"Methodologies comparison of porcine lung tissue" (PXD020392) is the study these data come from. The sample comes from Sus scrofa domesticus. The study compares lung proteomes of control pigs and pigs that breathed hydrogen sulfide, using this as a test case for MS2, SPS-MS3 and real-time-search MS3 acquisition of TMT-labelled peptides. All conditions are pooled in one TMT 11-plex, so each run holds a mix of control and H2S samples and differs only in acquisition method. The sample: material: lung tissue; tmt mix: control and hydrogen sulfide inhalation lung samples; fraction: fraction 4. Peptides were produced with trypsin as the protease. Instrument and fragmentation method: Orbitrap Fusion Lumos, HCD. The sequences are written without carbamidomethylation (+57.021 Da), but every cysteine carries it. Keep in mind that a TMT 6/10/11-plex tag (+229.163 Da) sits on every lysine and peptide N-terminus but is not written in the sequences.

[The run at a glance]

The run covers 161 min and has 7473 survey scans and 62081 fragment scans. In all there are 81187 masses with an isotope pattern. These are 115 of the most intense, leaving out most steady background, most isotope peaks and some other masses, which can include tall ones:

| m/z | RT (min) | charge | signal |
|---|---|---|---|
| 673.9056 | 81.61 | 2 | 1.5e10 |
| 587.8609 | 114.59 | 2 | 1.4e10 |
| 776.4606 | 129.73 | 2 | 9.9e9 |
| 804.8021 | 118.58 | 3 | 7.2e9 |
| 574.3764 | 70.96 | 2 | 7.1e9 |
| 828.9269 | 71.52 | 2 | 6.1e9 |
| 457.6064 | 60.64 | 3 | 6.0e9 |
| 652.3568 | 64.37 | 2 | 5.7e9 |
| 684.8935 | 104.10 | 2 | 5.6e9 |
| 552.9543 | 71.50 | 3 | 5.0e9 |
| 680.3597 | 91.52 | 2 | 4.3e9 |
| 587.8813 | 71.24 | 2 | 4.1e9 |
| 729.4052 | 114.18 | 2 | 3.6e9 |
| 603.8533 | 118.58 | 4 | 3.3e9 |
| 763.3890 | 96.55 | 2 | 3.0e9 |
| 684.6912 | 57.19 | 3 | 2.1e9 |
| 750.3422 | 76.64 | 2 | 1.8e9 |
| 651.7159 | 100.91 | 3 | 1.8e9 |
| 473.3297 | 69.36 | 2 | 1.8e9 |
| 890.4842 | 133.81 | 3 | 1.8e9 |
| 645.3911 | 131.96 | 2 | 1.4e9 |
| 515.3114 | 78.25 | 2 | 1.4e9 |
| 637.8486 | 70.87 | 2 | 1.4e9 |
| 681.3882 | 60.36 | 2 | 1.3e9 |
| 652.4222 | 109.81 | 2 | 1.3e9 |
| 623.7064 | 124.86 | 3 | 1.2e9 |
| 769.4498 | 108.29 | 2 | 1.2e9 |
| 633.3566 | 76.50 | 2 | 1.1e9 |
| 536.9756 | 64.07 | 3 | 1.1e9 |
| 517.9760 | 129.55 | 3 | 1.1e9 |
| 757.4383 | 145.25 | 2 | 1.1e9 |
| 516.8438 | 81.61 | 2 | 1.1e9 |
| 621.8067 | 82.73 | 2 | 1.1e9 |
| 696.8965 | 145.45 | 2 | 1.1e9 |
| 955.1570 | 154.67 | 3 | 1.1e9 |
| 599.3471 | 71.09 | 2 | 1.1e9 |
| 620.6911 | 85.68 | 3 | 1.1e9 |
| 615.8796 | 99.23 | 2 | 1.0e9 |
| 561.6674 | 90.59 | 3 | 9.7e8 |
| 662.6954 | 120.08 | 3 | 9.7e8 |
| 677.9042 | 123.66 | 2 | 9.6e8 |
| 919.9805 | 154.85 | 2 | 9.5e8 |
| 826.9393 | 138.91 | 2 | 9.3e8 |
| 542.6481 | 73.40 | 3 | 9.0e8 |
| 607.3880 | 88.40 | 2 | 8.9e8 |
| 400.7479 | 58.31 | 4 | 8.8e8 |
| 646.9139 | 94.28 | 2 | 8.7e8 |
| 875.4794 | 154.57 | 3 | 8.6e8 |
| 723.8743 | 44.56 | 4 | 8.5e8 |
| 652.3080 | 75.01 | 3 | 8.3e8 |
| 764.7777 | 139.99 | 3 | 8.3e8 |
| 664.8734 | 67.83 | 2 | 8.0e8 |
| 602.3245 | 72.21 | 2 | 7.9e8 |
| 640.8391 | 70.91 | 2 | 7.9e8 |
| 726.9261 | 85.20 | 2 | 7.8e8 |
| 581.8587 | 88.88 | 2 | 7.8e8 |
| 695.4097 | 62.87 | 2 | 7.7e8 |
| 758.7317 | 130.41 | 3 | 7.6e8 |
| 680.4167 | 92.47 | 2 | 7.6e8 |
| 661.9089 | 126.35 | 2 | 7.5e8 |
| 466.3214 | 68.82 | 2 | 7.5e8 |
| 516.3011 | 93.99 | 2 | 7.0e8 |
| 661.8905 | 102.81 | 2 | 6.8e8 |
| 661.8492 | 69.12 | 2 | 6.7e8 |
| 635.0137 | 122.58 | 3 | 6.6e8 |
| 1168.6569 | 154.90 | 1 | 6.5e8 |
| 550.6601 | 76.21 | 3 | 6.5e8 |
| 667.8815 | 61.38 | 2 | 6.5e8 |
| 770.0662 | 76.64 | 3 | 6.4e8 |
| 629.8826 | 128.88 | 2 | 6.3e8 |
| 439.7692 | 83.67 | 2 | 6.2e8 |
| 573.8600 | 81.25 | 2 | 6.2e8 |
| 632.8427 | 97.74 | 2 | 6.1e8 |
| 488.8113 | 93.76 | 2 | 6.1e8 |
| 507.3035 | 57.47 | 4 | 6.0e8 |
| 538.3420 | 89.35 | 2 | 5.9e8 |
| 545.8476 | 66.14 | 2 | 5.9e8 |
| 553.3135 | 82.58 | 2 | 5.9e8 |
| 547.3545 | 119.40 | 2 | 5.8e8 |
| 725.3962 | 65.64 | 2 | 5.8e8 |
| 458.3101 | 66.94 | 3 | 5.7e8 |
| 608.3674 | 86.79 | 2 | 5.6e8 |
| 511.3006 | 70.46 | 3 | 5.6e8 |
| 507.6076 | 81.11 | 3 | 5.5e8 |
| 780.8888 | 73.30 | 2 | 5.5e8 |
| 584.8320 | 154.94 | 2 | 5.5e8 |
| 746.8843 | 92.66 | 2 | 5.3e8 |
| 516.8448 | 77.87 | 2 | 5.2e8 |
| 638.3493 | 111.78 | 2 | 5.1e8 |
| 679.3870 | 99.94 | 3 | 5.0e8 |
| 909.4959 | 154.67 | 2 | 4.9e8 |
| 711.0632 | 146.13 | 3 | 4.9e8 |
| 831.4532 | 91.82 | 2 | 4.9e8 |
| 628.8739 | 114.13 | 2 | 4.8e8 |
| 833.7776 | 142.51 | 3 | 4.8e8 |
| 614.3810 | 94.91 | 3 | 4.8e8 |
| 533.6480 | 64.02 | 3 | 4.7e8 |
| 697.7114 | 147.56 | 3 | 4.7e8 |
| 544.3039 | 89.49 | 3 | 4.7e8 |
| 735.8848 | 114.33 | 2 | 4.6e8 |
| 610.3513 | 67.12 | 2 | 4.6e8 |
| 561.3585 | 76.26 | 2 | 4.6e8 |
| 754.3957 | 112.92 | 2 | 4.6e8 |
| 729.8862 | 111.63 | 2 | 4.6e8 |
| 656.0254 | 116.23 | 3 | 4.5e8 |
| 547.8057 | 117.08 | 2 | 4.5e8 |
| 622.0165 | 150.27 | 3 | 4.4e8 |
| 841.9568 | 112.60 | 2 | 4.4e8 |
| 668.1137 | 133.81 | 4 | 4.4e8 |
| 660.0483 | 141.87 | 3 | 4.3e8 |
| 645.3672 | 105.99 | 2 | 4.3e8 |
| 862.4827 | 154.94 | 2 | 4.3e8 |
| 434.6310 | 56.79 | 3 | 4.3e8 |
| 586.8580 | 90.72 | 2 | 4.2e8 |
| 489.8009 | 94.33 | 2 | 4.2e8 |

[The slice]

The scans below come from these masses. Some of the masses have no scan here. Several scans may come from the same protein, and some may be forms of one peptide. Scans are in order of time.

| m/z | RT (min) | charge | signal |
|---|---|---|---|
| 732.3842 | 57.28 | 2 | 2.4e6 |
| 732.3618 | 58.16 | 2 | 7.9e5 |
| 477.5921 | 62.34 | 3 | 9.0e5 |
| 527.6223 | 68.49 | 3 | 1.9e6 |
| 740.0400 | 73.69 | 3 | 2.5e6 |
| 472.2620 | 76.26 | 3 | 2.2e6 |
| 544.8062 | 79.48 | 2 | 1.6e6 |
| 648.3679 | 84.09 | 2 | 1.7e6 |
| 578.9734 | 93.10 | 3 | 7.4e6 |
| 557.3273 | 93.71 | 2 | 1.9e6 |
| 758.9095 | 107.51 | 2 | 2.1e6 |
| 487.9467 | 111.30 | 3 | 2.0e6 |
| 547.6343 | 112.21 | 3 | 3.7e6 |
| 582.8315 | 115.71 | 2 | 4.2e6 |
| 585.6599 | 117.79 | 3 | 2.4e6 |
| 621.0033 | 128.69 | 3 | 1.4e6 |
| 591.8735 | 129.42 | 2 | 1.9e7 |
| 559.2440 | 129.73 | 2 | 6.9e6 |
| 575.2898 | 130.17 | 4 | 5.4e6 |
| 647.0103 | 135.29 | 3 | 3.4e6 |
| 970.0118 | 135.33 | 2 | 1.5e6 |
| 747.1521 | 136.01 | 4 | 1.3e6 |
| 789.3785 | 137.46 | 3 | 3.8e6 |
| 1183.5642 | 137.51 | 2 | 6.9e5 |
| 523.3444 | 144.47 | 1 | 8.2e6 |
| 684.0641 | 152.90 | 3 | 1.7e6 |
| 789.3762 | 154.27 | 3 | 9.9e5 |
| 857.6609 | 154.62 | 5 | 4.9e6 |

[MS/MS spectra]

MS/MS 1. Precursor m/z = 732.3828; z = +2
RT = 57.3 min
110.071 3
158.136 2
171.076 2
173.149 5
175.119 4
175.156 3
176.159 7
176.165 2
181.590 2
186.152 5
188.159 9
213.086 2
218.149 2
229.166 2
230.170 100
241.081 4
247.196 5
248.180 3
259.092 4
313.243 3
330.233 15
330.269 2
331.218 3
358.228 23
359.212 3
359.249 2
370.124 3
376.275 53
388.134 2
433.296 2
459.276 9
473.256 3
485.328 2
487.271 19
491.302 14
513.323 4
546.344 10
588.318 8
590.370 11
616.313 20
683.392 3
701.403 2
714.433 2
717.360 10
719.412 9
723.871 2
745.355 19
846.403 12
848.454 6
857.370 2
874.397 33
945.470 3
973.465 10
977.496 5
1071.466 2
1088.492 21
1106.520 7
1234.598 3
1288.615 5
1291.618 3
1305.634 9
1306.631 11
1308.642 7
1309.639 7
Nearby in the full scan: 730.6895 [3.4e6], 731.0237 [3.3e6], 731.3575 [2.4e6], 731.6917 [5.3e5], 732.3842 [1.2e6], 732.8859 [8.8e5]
Annotation: 376.28 is y1 +K, 491.30 is y2 +D, 590.37 is y3 +V, 719.41 is y4 +E, 848.45 is y5 +E, 977.50 is y6 +E, 358.23 is b1 +Q, 487.27 is b2 +E, 616.31 is b3 +E, 745.36 is b4 +E, 874.40 is b5 +E, 973.47 is b6 +V, 1088.49 is b7 +D, 359.25 is y1-NH3, 701.40 is y4-H2O, 857.37 is b5-NH3, 1071.47 is b7-NH3, 330.23 is a1, 459.28 is a2, 588.32 is a3, 717.36 is a4, 846.40 is a5, 945.47 is a6, 723.87 is parent-NH3 2+, 241.08 is int(EE-H2O), 259.09 is int(EE), 370.12 is int(EEE-H2O), 388.13 is int(EEE), 230.17 is tag ion
Call: QEEEEVDK, very strong, 99%

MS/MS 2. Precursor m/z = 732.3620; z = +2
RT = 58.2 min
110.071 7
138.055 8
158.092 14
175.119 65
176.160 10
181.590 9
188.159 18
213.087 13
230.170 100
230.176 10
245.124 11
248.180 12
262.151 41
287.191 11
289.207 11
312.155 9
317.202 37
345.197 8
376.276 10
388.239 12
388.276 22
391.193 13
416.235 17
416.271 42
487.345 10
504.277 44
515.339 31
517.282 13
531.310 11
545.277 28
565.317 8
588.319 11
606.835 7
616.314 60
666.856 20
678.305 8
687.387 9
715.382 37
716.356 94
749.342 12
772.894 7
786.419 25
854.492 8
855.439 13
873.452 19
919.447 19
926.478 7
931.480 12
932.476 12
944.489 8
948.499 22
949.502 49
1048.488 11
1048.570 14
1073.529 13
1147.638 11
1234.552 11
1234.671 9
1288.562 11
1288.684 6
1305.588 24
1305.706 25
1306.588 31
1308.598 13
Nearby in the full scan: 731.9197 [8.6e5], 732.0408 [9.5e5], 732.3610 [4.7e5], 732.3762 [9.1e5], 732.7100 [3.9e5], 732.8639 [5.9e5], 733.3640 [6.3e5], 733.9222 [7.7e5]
Annotation: 175.12 is y1 +R, 262.15 is y2 +S, 391.19 is y3 +E, 678.31 is y6 +SAE, 749.34 is y7 +A, 919.45 is y9 +AV, 1048.49 is y10 +E, 287.19 is b1 +G, 416.24 is b2 +E, 545.28 is b3 +E, 616.31 is b4 +A, 715.38 is b5 +V, 786.42 is b6 +A, 873.45 is b7 +S, 944.49 is b8 +A, 1073.53 is b9 +E, 158.09 is y1-NH3, 245.12 is y2-NH3, 855.44 is b7-H2O, 926.48 is b8-H2O, 388.24 is a2, 517.28 is a3, 588.32 is a4, 687.39 is a5, 230.17 is tag ion
Call: GEEAVASAEESR, very strong, 99%

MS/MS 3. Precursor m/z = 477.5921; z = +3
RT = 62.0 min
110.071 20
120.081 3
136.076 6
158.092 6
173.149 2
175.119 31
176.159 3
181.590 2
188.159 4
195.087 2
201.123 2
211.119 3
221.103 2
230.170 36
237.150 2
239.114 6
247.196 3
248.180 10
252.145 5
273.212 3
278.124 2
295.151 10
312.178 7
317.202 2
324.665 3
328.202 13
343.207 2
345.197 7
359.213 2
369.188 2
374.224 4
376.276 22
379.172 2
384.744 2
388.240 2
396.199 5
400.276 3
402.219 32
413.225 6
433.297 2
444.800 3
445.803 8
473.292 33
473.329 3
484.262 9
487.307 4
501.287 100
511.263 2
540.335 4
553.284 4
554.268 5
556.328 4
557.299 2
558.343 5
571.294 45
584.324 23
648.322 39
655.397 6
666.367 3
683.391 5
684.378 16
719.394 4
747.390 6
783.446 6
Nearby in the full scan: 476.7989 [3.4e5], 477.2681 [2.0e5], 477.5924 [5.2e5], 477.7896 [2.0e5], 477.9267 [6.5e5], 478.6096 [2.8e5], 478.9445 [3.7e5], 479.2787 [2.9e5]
Annotation: 175.12 is y1 +R, 312.18 is y2 +H, 413.23 is y3 +T, 484.26 is y4 +A, 571.29 is y5 +S, 684.38 is y6 +L, 783.45 is y7 +V, 345.20 is b1 +D, 402.22 is b2 +G, 501.29 is b3 +V, 648.32 is b4 +M(+15.99), 747.39 is b5 +V, 158.09 is y1-NH3, 295.15 is y2-NH3, 396.20 is y3-NH3, 553.28 is y5-H2O, 554.27 is y5-NH3, 666.37 is y6-H2O, 584.32 is b4-CH4SO, 683.39 is b5-CH4SO, 317.20 is a1, 374.22 is a2, 473.29 is a3, 719.39 is a5, 201.12 is int(LS), 211.12 is int(TH-CO), 221.10 is int(TH-H2O), 239.11 is int(TH), 110.07 is immonium H, 230.17 is tag ion
Call: DGVM(+15.99)VLSATHR, very strong, 99%

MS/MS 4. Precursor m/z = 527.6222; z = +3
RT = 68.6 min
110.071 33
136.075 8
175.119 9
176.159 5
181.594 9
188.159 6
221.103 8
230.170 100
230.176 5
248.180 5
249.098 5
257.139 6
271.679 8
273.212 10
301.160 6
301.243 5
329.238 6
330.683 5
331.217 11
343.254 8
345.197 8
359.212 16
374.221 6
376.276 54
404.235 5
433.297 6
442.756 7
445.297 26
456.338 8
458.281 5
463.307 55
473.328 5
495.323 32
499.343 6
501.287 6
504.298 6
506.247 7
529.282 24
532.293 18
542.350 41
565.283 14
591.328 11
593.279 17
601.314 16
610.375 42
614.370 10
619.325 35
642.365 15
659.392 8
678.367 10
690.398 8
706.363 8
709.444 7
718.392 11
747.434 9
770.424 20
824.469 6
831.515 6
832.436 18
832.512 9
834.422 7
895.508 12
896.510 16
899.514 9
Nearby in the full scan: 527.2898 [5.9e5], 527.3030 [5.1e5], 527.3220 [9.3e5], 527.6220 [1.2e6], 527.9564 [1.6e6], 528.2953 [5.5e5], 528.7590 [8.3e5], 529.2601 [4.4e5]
Annotation: 376.28 is y1 +K, 463.31 is y2 +S, 610.38 is y3 +F, 747.43 is y4 +H, 374.22 is y4 2+, 359.21 is b1 +E, 506.25 is b2 +M(+15.99), 593.28 is b3 +S, 706.36 is b4 +I, 834.42 is b5 +Q, 445.30 is y2-H2O, 529.28 is b3-CH4SO, 642.37 is b4-CH4SO, 770.42 is b5-CH4SO, 331.22 is a1, 565.28 is a3, 678.37 is a4, 110.07 is immonium H, 230.17 is tag ion
Call: EM(+15.99)SIQHFSK, very strong, 99%

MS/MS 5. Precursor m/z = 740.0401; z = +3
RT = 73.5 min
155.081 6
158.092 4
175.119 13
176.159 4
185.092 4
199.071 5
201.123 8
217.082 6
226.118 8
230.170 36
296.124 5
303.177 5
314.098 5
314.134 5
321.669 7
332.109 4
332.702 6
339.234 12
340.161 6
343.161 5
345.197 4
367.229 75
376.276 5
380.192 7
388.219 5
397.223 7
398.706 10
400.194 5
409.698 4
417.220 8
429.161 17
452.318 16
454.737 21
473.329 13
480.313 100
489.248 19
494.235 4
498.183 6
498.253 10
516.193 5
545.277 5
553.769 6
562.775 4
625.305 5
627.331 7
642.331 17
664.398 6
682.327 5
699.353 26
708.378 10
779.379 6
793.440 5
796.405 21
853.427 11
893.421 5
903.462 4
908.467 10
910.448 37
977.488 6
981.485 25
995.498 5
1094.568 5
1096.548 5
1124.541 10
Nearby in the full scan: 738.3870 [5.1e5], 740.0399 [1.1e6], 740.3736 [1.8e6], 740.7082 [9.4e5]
Annotation: 175.12 is y1 +R, 303.18 is y2 +Q, 417.22 is y3 +N, 545.28 is y4 +Q, 642.33 is y5 +P, 321.67 is y5 2+, 699.35 is y6 +G, 796.41 is y7 +P, 398.71 is y7 2+, 853.43 is y8 +G, 910.45 is y9 +G, 981.49 is y10 +A, 1094.57 is y11 +L, 367.23 is b1 +H, 480.31 is b2 +I, 664.40 is b4 +PS, 332.70 is b4 2+, 793.44 is b5 +E, 397.22 is b5 2+, 908.47 is b6 +D, 454.74 is b6 2+, 995.50 is b7 +S, 498.25 is b7 2+, 1124.54 is b8 +E, 562.78 is b8 2+, 158.09 is y1-NH3, 400.19 is y3-NH3, 625.31 is y5-NH3, 682.33 is y6-NH3, 779.38 is y7-NH3, 893.42 is y9-NH3, 388.22 is b5-H2O 2+, 977.49 is b7-H2O, 489.25 is b7-H2O 2+, 553.77 is b8-H2O 2+, 339.23 is a1, 452.32 is a2, 1096.55 is a8, 155.08 is int(GP), 185.09 is int(PS), 199.07 is int(SE-H2O), 217.08 is int(SE), 226.12 is int(PQ), 296.12 is int(PSE-H2O), 314.10 is int(SED-H2O), 314.13 is int(PSE), 332.11 is int(SED), 340.16 is int(PQN), 380.19 is int(PGPQ), 429.16 is int(PSED), 494.24 is int(PGPQN), 516.19 is int(PSEDS), 230.17 is tag ion
Call: HIPSEDSELAGGPGPQNQR, very strong, 99%

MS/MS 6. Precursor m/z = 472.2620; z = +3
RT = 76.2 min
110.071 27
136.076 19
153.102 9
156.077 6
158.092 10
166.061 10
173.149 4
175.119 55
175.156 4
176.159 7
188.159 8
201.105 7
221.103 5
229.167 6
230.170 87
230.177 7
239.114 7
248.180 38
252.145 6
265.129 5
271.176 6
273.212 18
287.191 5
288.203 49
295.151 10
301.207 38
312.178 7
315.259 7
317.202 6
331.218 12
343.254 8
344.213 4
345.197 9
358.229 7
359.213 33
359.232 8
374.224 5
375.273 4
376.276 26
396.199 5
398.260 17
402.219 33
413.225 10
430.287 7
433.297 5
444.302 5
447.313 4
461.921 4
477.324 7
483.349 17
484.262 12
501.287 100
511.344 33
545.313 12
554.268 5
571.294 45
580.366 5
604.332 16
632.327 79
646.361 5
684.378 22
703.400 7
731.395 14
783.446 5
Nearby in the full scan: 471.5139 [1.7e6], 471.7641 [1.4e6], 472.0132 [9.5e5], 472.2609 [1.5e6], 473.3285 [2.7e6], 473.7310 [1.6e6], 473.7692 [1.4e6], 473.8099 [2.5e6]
Against scan 3, the neutral mass is about 15.99 Da lighter. Shared peaks include scan 3's b3, y1, y2, y3, y4, y5, y6 and y7. Shifted by that mass: scan 3's b4 to 632.33, b5 to 731.40.
Annotation: 175.12 is y1 +R, 312.18 is y2 +H, 413.23 is y3 +T, 484.26 is y4 +A, 571.29 is y5 +S, 684.38 is y6 +L, 783.45 is y7 +V, 345.20 is b1 +D, 402.22 is b2 +G, 501.29 is b3 +V, 632.33 is b4 +M, 731.40 is b5 +V, 158.09 is y1-NH3, 295.15 is y2-NH3, 396.20 is y3-NH3, 554.27 is y5-NH3, 317.20 is a1, 374.22 is a2, 604.33 is a4, 703.40 is a5, 221.10 is int(TH-H2O), 239.11 is int(TH), 110.07 is immonium H, 230.17 is tag ion
Call: DGVMVLSATHR, very strong, 99%

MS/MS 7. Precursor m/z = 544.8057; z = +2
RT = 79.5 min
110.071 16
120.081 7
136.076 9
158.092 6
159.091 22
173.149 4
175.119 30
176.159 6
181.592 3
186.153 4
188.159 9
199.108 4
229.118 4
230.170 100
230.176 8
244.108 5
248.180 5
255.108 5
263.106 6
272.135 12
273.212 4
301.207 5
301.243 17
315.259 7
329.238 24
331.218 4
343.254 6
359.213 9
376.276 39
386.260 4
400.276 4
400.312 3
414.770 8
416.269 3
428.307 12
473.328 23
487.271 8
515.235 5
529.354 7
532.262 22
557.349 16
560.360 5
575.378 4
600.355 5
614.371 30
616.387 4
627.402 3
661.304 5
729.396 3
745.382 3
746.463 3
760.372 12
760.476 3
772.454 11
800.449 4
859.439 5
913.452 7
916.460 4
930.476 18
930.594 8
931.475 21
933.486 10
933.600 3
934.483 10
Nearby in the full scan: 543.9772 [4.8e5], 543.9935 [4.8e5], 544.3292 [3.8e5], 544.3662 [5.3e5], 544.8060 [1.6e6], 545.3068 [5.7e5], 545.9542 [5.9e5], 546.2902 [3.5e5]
Annotation: 175.12 is y1 +R, 532.26 is y4 +GWN, 661.30 is y5 +E, 760.37 is y6 +V, 329.24 is b1 +V, 428.31 is b2 +V, 557.35 is b3 +E, 614.37 is b4 +G, 800.45 is b5 +W, 158.09 is y1-NH3, 272.14 is y2-NH3, 515.24 is y4-NH3, 301.24 is a1, 400.31 is a2, 529.35 is a3, 772.45 is a5, 159.09 is immonium W, 230.17 is tag ion
Call: VVEGWNR, very strong, 99%

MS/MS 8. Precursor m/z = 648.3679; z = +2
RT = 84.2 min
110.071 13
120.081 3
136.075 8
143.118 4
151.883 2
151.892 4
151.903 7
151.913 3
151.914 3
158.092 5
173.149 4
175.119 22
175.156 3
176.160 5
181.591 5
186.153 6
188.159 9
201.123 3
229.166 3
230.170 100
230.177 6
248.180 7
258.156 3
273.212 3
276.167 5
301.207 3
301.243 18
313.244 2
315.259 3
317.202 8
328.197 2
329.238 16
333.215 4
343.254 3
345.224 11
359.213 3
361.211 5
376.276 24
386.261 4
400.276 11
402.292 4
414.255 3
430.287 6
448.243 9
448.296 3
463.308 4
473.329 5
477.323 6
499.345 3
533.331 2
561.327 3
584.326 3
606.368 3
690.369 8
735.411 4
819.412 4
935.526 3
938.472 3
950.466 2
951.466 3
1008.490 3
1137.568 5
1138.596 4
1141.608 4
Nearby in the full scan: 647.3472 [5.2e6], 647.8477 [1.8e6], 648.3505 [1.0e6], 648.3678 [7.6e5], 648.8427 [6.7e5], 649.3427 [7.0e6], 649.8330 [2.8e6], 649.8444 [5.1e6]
Annotation: 376.28 is y1 +K, 477.32 is y2 +T, 606.37 is y3 +E, 735.41 is y4 +E, 935.53 is y6 +SL, 361.21 is b1 +M, 448.24 is b2 +S, 561.33 is b3 +L, 690.37 is b4 +E, 819.41 is b5 +E, 333.22 is a1, 533.33 is a3, 230.17 is tag ion
Call: MSLEETK, very strong, 99%

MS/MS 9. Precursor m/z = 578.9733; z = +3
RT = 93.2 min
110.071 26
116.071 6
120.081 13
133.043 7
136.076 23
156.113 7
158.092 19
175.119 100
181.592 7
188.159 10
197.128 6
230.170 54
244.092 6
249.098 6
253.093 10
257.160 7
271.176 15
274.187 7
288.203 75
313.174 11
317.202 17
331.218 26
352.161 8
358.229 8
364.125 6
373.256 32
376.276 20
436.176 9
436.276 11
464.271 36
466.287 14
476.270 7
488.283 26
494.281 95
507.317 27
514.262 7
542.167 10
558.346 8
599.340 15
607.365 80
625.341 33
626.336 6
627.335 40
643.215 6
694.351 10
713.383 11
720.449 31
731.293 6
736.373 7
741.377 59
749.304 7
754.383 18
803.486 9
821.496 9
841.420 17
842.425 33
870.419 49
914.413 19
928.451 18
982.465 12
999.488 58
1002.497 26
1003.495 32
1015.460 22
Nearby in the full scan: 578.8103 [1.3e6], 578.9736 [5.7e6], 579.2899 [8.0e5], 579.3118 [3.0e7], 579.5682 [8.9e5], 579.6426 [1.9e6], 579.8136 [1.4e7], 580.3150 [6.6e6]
Annotation: 175.12 is y1 +R, 274.19 is y2 +V, 373.26 is y3 +V, 488.28 is y4 +D, 625.34 is y5 +H, 313.17 is y5 2+, 754.38 is y6 +E, 914.41 is y7 +C, 1015.46 is y8 +T, 331.22 is b1 +T, 494.28 is b2 +Y, 607.37 is b3 +I, 720.45 is b4 +L, 821.50 is b5 +T, 158.09 is y1-NH3, 257.16 is y2-NH3, 736.37 is y6-H2O, 476.27 is b2-H2O, 803.49 is b5-H2O, 466.29 is a2, 253.09 is int(HD), 352.16 is int(HDV), 542.17 is int(CEHD), 110.07 is immonium H, 133.04 is immonium C(cam), 136.08 is immonium Y, 230.17 is tag ion
Call: TYILTCEHDVVR, very strong, 99%

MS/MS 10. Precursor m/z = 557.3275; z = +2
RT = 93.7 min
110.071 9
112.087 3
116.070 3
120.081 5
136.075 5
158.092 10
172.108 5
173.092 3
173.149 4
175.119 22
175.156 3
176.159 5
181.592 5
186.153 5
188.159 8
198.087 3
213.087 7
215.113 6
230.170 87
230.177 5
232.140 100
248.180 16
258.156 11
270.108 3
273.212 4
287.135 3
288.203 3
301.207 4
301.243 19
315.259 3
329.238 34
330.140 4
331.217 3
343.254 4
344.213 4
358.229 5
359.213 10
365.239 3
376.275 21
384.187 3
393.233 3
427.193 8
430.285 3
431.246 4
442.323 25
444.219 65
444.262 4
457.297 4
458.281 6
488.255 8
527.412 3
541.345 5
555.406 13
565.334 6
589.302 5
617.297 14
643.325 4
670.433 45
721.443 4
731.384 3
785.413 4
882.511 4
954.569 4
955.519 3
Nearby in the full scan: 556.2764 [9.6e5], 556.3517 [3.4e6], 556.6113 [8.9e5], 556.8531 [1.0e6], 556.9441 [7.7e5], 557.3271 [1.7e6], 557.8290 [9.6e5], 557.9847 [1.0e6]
Annotation: 175.12 is y1 +R, 232.14 is y2 +G, 444.22 is y4 +PD, 785.41 is y7 +LLD, 329.24 is b1 +V, 442.32 is b2 +L, 555.41 is b3 +L, 670.43 is b4 +D, 882.51 is b6 +PD, 158.09 is y1-NH3, 215.11 is y2-NH3, 330.14 is y3-NH3, 427.19 is y4-NH3, 301.24 is a1, 527.41 is a3, 213.09 is int(DP), 270.11 is int(PDG), 112.09 is immonium R-NH3, 230.17 is tag ion
Call: VLLDPDGR, very strong, 99%

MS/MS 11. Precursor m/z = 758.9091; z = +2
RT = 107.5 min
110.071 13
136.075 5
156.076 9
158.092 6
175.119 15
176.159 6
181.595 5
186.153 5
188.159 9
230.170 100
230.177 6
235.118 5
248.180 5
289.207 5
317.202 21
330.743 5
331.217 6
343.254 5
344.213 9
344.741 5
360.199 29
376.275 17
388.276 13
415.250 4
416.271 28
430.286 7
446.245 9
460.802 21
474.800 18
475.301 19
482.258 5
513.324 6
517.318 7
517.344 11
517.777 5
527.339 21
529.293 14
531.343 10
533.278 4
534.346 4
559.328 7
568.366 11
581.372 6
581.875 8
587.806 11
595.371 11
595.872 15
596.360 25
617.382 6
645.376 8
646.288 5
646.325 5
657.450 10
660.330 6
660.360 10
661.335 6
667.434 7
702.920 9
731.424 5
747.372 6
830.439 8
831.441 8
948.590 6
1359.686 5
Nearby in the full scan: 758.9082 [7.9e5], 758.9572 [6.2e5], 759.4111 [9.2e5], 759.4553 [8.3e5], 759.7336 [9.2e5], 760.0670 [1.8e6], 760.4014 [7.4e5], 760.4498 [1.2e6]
Annotation: 175.12 is y1 +R, 360.20 is y3 +QG, 344.21 is b1 +N, 415.25 is b2 +A, 529.29 is b3 +N, 660.33 is b4 +M, 830.44 is b6 +VA, 158.09 is y1-NH3, 230.17 is tag ion, 831.44 is b6 isotope
Call: NANMVAVLDQGR, strong, 90%

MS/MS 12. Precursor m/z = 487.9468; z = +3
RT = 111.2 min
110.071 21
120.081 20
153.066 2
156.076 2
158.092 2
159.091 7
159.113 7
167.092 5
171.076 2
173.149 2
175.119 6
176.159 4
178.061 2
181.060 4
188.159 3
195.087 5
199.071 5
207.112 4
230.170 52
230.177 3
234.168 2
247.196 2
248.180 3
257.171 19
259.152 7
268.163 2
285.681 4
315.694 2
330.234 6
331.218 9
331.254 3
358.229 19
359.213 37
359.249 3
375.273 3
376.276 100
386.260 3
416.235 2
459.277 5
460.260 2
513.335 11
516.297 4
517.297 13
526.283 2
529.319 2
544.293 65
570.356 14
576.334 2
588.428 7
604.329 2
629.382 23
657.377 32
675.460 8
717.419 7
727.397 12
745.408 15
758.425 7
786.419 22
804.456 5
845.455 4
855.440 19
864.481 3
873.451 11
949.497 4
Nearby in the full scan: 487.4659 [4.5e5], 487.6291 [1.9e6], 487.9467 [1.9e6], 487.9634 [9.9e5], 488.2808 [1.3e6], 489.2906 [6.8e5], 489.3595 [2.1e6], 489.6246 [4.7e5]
Annotation: 376.28 is y1 +K, 513.34 is y2 +H, 257.17 is y2 2+, 570.36 is y3 +G, 285.68 is y3 2+, 717.42 is y4 +F, 804.46 is y5 +S, 459.28 is y6 2+ +L, 359.21 is b1 +E, 745.41 is b4 +WLS, 949.50 is b6 +FG, 359.25 is y1-NH3, 727.40 is b4-H2O, 331.22 is a1, 517.30 is a2, 167.09 is int(GH-CO), 195.09 is int(GH), 110.07 is immonium H, 120.08 is immonium F, 159.09 is immonium W, 230.17 is tag ion
Call: EWLSFGHK, weak, 60%; EWISFGHK, very weak, 35%
I/L variants: identical fragment masses.
Probably mixed in: QEGLESVLK (3+), giving 544.29 is b3, 588.43 is y3, 657.38 is b4, 675.46 is y4, 786.42 is b5, 873.45 is b6

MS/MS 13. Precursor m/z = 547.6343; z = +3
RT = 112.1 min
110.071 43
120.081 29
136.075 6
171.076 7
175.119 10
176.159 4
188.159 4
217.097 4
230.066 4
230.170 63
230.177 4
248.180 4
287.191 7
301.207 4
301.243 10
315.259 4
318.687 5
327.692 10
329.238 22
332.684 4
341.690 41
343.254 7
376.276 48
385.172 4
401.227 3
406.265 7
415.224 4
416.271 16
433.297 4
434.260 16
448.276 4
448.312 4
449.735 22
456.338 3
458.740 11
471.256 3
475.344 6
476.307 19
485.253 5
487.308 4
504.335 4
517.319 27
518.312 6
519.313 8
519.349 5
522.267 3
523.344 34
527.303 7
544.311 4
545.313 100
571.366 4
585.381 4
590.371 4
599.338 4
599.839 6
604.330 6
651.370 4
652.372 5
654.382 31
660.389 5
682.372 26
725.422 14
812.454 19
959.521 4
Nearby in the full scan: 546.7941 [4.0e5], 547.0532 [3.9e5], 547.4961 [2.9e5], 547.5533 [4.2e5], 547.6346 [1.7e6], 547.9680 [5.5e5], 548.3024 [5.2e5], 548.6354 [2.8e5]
Annotation: 376.28 is y1 +K, 523.34 is y2 +F, 654.38 is y3 +M, 327.69 is y3 2+, 725.42 is y4 +A, 812.45 is y5 +S, 959.52 is y6 +F, 329.24 is b1 +V, 416.27 is b2 +S, 545.31 is b3 +E, 682.37 is b4 +H, 341.69 is b4 2+, 415.22 is b5 2+ +F, 458.74 is b6 2+ +S, 471.26 is y6-H2O 2+, 527.30 is b3-H2O, 332.68 is b4-H2O 2+, 449.74 is b6-H2O 2+, 485.25 is b7-H2O 2+, 301.24 is a1, 517.32 is a3, 110.07 is immonium H, 120.08 is immonium F, 230.17 is tag ion
Call: VSEHFSAMFK, very strong, 99%

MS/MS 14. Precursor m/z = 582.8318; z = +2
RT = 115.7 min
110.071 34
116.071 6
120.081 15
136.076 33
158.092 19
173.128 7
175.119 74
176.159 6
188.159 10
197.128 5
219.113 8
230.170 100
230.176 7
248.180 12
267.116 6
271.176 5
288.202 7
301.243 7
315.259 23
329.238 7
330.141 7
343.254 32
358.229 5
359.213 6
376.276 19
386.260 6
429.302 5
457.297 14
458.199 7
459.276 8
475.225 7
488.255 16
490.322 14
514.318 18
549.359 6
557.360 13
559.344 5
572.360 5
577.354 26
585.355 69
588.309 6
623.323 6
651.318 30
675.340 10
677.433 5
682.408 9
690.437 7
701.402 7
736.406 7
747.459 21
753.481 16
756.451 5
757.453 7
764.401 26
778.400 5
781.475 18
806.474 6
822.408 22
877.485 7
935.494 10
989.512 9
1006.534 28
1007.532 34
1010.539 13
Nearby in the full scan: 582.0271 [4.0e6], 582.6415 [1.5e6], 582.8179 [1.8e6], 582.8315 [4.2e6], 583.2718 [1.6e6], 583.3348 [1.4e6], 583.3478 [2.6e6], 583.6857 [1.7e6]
Annotation: 175.12 is y1 +R, 475.23 is y5, 588.31 is y6 +L, 675.34 is y7 +S, 822.41 is y8 +F, 343.25 is b1 +L, 490.32 is b2 +F, 577.35 is b3 +S, 690.44 is b4 +L, 747.46 is b5 +G, 158.09 is y1-NH3, 330.14 is y3-NH3, 458.20 is y5-NH3, 559.34 is b3-H2O, 315.26 is a1, 549.36 is a3, 120.08 is immonium F, 230.17 is tag ion
Call: LFSLGAGDR, very strong, 99%
Probably mixed in: EEYLLLR (2+), giving 288.20 is y2, 488.26 is b2, 651.32 is b3, 677.43 is y5, 764.40 is b4, 806.47 is y6, 877.49 is b5

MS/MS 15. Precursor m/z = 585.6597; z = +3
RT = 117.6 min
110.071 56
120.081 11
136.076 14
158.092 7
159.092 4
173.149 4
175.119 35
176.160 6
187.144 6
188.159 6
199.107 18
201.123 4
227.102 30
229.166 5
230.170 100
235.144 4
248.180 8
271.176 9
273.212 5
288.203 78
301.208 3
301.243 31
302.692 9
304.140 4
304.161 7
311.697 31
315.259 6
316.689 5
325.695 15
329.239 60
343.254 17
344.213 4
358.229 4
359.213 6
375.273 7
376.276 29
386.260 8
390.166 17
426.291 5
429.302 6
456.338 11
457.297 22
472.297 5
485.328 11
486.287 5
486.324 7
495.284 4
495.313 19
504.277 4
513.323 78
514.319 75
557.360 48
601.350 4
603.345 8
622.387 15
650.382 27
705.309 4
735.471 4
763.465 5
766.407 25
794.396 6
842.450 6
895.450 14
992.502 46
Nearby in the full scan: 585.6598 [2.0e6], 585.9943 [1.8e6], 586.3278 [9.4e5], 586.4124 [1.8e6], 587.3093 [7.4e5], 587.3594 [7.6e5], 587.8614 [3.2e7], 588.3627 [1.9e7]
Annotation: 175.12 is y1 +R, 288.20 is y2 +L, 504.28 is y4 +TD, 603.35 is y5 +V, 766.41 is y6 +Y, 895.45 is y7 +E, 992.50 is y8 +P, 329.24 is b1 +V, 426.29 is b2 +P, 513.32 is b3 +S, 650.38 is b4 +H, 325.70 is b4 2+, 763.47 is b5 +L, 495.28 is b7 2+ +PE, 158.09 is y1-NH3, 271.18 is y2-NH3, 495.31 is b3-H2O, 316.69 is b4-H2O 2+, 301.24 is a1, 485.33 is a3, 622.39 is a4, 735.47 is a5, 199.11 is int(PE-CO), 201.12 is int(VT), 227.10 is int(PE), 390.17 is int(PEY), 705.31 is int(PEYVTD), 110.07 is immonium H, 136.08 is immonium Y, 230.17 is tag ion
Call: VPSHLPEYVTDLR, very strong, 99%

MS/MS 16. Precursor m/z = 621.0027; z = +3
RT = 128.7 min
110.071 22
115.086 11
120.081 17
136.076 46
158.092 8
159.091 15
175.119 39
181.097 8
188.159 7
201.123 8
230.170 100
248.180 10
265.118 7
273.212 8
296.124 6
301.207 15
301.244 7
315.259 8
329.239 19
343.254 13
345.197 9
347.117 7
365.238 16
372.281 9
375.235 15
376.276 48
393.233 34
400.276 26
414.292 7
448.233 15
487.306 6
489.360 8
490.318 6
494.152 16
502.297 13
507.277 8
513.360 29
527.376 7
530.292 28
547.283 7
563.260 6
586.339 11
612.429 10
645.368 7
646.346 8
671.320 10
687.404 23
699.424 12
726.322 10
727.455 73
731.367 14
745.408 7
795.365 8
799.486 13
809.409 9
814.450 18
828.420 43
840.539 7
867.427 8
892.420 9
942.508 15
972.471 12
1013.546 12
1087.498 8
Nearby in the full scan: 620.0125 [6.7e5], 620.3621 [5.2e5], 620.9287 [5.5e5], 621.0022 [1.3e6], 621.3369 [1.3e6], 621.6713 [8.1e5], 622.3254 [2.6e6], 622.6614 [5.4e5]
Annotation: 175.12 is y1 +R, 375.24 is y3 +SI, 795.37 is y7, 892.42 is y8 +P, 731.37 is y13 2+, 301.21 is b1 +A, 400.28 is b2 +V, 513.36 is b3 +L, 612.43 is b4 +V, 727.46 is b5 +D, 840.54 is b6 +L, 158.09 is y1-NH3, 828.42 is y8-CH4SO, 273.21 is a1, 372.28 is a2, 230.17 is tag ion
Call: AVLVDLEPGTM(+15.99)DSIR, very strong, 99%

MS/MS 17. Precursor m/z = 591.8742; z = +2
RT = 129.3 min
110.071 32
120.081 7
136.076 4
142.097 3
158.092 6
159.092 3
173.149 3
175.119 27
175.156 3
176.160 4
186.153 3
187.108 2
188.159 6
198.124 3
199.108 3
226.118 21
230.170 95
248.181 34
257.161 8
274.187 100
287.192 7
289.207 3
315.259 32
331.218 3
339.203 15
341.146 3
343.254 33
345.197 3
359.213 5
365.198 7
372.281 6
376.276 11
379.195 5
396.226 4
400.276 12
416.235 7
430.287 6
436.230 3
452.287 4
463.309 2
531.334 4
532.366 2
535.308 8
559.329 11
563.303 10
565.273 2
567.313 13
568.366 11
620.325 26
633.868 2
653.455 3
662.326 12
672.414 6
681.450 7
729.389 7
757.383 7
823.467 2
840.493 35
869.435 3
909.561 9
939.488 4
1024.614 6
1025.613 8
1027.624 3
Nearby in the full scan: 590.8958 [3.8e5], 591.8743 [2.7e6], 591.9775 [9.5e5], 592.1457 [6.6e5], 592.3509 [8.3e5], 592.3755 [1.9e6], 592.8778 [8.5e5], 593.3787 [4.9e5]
Annotation: 175.12 is y1 +R, 274.19 is y2 +V, 840.49 is y7, 343.25 is b1 +I, 568.37 is b3 +PQ, 681.45 is b4 +L, 909.56 is b6 +LD, 158.09 is y1-NH3, 257.16 is y2-NH3, 823.47 is y7-NH3, 315.26 is a1, 653.46 is a4, 339.20 is int(PQL), 452.29 is int(PQLL), 567.31 is int(PQLLD), 230.17 is tag ion
Call: IPQLLDVR, very strong, 99%

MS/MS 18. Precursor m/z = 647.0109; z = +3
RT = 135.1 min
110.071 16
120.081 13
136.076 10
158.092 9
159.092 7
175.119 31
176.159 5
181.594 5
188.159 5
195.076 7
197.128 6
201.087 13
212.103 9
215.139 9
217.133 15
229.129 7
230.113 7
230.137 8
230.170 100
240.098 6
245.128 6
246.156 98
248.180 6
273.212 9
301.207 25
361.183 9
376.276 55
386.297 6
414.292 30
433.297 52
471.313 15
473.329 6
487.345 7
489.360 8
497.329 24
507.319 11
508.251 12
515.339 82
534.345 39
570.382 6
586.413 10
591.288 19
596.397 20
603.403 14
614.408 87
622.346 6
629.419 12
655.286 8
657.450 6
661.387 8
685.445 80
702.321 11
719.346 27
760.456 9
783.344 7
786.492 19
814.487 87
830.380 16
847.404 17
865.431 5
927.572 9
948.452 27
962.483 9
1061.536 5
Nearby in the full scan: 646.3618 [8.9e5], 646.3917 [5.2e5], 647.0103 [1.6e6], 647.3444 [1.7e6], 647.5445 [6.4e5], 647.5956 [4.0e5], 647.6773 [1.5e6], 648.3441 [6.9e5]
Annotation: 175.12 is y1 +R, 246.16 is y2 +A, 361.18 is y3 +D, 508.25 is y4 +F, 655.29 is y5 +M(+15.99), 783.34 is y6 +Q, 301.21 is b1 +A, 414.29 is b2 +L, 515.34 is b3 +T, 614.41 is b4 +V, 685.45 is b5 +A, 814.49 is b6 +E, 927.57 is b7 +L, 158.09 is y1-NH3, 229.13 is y2-NH3, 591.29 is y5-CH4SO, 719.35 is y6-CH4SO, 847.40 is y7-CH4SO, 948.45 is y8-CH4SO, 1061.54 is y9-CH4SO, 497.33 is b3-H2O, 596.40 is b4-H2O, 273.21 is a1, 386.30 is a2, 487.35 is a3, 586.41 is a4, 657.45 is a5, 786.49 is a6, 197.13 is int(LT-H2O), 201.09 is int(AE), 212.10 is int(TQ-H2O), 215.14 is int(LT), 230.11 is int(TQ), 120.08 is immonium F, 230.17 is tag ion
Call: ALTVAELTQQM(+15.99)FDAR, very strong, 99%

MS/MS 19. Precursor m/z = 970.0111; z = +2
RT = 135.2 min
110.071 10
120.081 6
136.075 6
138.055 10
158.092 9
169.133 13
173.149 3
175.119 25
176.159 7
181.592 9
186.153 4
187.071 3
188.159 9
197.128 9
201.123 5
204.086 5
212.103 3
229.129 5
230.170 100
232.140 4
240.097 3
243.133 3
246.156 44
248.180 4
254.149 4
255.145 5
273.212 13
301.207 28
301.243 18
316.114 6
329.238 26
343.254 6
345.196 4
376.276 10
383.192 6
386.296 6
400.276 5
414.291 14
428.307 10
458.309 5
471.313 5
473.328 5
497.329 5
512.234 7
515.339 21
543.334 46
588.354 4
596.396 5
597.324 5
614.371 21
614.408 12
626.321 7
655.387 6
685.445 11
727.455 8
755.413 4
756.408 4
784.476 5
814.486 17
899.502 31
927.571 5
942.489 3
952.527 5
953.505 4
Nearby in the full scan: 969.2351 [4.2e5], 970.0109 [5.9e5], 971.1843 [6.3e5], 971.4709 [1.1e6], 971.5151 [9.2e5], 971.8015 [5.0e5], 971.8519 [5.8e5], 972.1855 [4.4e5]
The same neutral mass as scan 18, in a different charge state and at about the same time. Shared peaks include that scan's b2, b3, b4, b5, b6, b7, y1 and y2.
Annotation: 175.12 is y1 +R, 246.16 is y2 +A, 301.21 is b1 +A, 414.29 is b2 +L, 515.34 is b3 +T, 614.41 is b4 +V, 685.45 is b5 +A, 814.49 is b6 +E, 927.57 is b7 +L, 158.09 is y1-NH3, 229.13 is y2-NH3, 497.33 is b3-H2O, 596.40 is b4-H2O, 273.21 is a1, 386.30 is a2, 120.08 is immonium F, 230.17 is tag ion
Call: ALTVAELTQQM(+15.99)FDAR, very strong, 99%

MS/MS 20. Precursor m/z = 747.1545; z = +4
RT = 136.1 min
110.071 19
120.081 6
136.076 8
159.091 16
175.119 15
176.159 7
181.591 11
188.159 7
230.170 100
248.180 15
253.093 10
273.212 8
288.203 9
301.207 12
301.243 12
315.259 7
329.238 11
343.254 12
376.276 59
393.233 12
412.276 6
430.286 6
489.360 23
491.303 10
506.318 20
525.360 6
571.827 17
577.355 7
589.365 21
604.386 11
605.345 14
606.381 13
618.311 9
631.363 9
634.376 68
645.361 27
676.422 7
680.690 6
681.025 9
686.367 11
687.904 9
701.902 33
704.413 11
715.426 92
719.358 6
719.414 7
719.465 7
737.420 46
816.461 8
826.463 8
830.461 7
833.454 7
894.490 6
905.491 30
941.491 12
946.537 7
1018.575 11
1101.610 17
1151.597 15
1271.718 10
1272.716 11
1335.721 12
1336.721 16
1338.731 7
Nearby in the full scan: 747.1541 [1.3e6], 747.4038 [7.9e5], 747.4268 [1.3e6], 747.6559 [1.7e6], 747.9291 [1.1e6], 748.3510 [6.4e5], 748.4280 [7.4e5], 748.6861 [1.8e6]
Annotation: 376.28 is y1 +K, 491.30 is y2 +D, 605.35 is y3 +N, 704.41 is y4 +V, 833.45 is y5 +E, 946.54 is y6 +L, 301.21 is b1 +A, 571.83 is b6 2+, 645.36 is b7 2+ +F, 701.90 is b8 2+ +L, 737.42 is b9 2+ +A, 830.46 is b10 2+ +W, 894.49 is b11 2+ +Q, 680.69 is b13 3+ +HD, 273.21 is a1, 110.07 is immonium H, 120.08 is immonium F, 159.09 is immonium W, 230.17 is tag ion, 681.03 is b13 3+ isotope
Call: APEKEEFLAWQHDLEVNDK, very strong, 99%

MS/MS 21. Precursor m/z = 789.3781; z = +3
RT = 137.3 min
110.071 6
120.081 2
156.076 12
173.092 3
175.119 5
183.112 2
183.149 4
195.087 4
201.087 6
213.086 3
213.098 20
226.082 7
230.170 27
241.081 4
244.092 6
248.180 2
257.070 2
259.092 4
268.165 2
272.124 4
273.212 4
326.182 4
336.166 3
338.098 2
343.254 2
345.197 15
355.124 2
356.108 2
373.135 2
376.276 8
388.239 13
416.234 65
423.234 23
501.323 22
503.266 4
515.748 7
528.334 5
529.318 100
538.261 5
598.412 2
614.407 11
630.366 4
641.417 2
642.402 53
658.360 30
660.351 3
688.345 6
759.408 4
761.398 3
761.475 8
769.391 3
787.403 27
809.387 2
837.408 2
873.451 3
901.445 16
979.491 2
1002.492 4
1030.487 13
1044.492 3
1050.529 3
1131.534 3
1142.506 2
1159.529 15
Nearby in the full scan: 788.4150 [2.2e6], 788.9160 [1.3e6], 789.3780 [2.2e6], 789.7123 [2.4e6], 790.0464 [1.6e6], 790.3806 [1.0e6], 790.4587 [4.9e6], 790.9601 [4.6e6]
Annotation: 156.08 is y1 +H, 213.10 is y2 +G, 326.18 is y3 +L, 423.23 is y4 +P, 538.26 is y5 +D, 837.41 is y8 +AEV, 416.23 is b2 +AD, 529.32 is b3 +L, 658.36 is b4 +E, 787.40 is b5 +E, 901.45 is b6 +N, 1030.49 is b7 +E, 1159.53 is b8 +E, 195.09 is y2-H2O, 769.39 is b5-H2O, 1142.51 is b8-NH3, 273.21 is a1, 388.24 is a2, 501.32 is a3, 630.37 is a4, 759.41 is a5, 873.45 is a6, 1002.49 is a7, 1131.53 is a8, 173.09 is int(AE-CO), 201.09 is int(AE), 213.09 is int(DP), 226.08 is int(EN-H2O), 241.08 is int(EE-H2O), 244.09 is int(EN), 259.09 is int(EE), 268.17 is int(PLG), 272.12 is int(AAE), 355.12 is int(EEN-H2O), 373.14 is int(EEN), 110.07 is immonium H, 230.17 is tag ion
Call: ADLEENEEVAAEAEVDPLGH, very strong, 98%

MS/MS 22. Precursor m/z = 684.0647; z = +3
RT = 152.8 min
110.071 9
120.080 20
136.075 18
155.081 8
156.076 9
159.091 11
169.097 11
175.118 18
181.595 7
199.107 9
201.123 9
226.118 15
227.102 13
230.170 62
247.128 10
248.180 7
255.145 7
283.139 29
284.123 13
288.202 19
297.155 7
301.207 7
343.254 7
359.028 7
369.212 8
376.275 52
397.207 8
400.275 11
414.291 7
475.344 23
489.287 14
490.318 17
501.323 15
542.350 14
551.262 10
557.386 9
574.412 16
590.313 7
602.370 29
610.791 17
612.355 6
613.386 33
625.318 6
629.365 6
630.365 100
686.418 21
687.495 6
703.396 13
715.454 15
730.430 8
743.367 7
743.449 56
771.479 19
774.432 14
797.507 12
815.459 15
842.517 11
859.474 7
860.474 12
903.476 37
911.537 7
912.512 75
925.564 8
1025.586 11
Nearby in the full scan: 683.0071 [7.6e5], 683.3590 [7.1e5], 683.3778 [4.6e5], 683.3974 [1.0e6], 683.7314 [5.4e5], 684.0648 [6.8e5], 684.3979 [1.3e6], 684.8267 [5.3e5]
Annotation: 175.12 is y1 +R, 288.20 is y2 +I, 686.42 is y6, 815.46 is y7 +E, 912.51 is y8 +P, 400.28 is b2 +GL, 501.32 is b3 +T, 630.37 is b4 +E, 743.45 is b5 +I, 911.54 is b7 +PA, 1025.59 is b8 +N, 612.36 is b4-H2O, 602.37 is a4, 715.45 is a5, 283.14 is int(PAN), 284.12 is int(PEG), 397.21 is int(LPEG), 625.32 is int(PEGIVE), 230.17 is tag ion
Call: GLTEIPANLPEGIVEIR, very strong, 99%

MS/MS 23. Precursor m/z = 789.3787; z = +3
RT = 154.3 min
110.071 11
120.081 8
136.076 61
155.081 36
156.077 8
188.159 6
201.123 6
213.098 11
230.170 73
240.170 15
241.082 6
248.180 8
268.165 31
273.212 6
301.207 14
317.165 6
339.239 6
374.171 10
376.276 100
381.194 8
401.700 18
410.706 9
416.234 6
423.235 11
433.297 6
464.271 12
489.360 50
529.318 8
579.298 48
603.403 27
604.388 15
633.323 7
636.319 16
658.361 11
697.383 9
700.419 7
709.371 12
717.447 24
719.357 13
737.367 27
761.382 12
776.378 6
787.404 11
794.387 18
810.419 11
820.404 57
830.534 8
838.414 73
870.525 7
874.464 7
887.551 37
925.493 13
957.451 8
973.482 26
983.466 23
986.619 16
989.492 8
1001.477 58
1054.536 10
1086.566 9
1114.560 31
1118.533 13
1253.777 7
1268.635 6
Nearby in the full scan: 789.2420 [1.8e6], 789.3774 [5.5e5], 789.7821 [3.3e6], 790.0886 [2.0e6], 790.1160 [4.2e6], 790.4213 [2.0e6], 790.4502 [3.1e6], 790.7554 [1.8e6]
Same precursor as scan 21, but 17 min later. The peaks in common include that scan's b2, b3, b4, b5, y1, y2 and y4.
Annotation: 156.08 is y1 +H, 213.10 is y2 +G, 423.24 is y4 +PL, 301.21 is b1 +A, 416.23 is b2 +D, 529.32 is b3 +L, 658.36 is b4 +E, 787.40 is b5 +E, 273.21 is a1, 110.07 is immonium H, 230.17 is tag ion
Call: ADLEENEEVAAEAEVDPLGH, strong, 90%
Probably mixed in: AYDGTTYLPGIVGLNNIK (3+), giving 376.28 is y1, 464.27 is b2, 489.36 is y2, 579.30 is b3, 603.40 is y3, 636.32 is b4, 717.45 is y4, 737.37 is b5, 830.53 is y5, 838.41 is b6, 887.55 is y6, 986.62 is y7, 1001.48 is b7, 1114.56 is b8, 1253.78 is y10, 1268.64 is b10

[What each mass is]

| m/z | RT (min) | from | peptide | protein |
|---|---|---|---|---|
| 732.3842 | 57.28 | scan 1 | QEEEEVDK | GPS2 |
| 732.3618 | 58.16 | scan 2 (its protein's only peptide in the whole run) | GEEAVASAEESR | PTAR1 (rests on one peptide) |
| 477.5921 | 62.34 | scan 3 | DGVM(+15.99)VLSATHR | PRKAB1 |
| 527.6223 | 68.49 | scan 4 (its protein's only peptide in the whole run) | EM(+15.99)SIQHFSK | CD34 molecule (A0A8D0S6R8) (rests on one peptide) |
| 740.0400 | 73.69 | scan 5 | HIPSEDSELAGGPGPQNQR | SBF2 |
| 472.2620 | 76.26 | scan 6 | DGVMVLSATHR | PRKAB1 |
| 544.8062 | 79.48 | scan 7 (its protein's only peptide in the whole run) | VVEGWNR | Centrobin (A0A4X1V929) (rests on one peptide) |
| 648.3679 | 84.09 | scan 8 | MSLEETK | GPS2 |
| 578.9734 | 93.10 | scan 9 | TYILTCEHDVVR | Neutral cholesterol ester hydrolase 1 (A0A8D1XYH7) |
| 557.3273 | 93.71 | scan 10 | VLLDPDGR | SBF2 |
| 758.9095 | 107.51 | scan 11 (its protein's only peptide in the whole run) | NANMVAVLDQGR | ABCB10 (rests on one peptide) |
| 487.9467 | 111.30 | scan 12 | EWLSFGHK (I or L uncertain) | SBF2 |
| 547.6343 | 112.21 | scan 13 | VSEHFSAMFK | TUBB1 |
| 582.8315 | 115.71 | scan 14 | LFSLGAGDR | SBF2 |
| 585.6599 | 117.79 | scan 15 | VPSHLPEYVTDLR | SLIT3 |
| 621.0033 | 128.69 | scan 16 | AVLVDLEPGTM(+15.99)DSIR | TUBB1 |
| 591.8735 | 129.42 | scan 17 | IPQLLDVR | Neutral cholesterol ester hydrolase 1 (A0A8D1XYH7) |
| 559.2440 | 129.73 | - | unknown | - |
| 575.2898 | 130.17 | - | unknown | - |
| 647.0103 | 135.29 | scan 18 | ALTVAELTQQM(+15.99)FDAR | TUBB1 |
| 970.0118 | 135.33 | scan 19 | ALTVAELTQQM(+15.99)FDAR | TUBB1 |
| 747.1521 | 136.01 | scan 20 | APEKEEFLAWQHDLEVNDK | PRKAB1 |
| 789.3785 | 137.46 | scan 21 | ADLEENEEVAAEAEVDPLGH | TUBB1 |
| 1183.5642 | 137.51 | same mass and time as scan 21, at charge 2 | ADLEENEEVAAEAEVDPLGH | TUBB1 |
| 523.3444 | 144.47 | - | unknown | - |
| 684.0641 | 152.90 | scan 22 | GLTEIPANLPEGIVEIR | SLIT3 |
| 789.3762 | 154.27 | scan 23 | ADLEENEEVAAEAEVDPLGH | TUBB1 |
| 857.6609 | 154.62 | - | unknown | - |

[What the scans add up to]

- Scans 1 and 8: 2 peptides of G protein pathway suppressor 2 (GPS2, A0A8D0YF13). These scans cover residues 31-38 and 60-66 of its 327 residues.
- Scans 3, 6 and 20: 2 peptides of 5'-AMP-activated protein kinase subunit beta-1 (PRKAB1, A0A4X1TVD6). These scans cover residues 54-72 and 247-257 of its 271 residues.
- Scans 5, 10, 12 and 14: 4 peptides of SET binding factor 2 (SBF2, A0A4X1TZ10). These scans cover residues 173-181, 891-898, 1477-1484 and 1635-1653 of its 1898 residues.
- Scans 9 and 17: 2 peptides of Neutral cholesterol ester hydrolase 1 (A0A8D1XYH7). These scans cover residues 316-323 and 340-351 of its 408 residues.
- Scans 13, 16, 18, 19, 21 and 23: 4 peptides of Tubulin beta chain (TUBB1, A0A8D0SK42). These scans cover residues 63-77, 283-297, 381-390 and 430-449 of its 449 residues.
- Scans 15 and 22: 2 peptides of Slit homolog 3 protein (SLIT3, F1RR92). These scans cover residues 477-493 and 706-718 of its 1703 residues.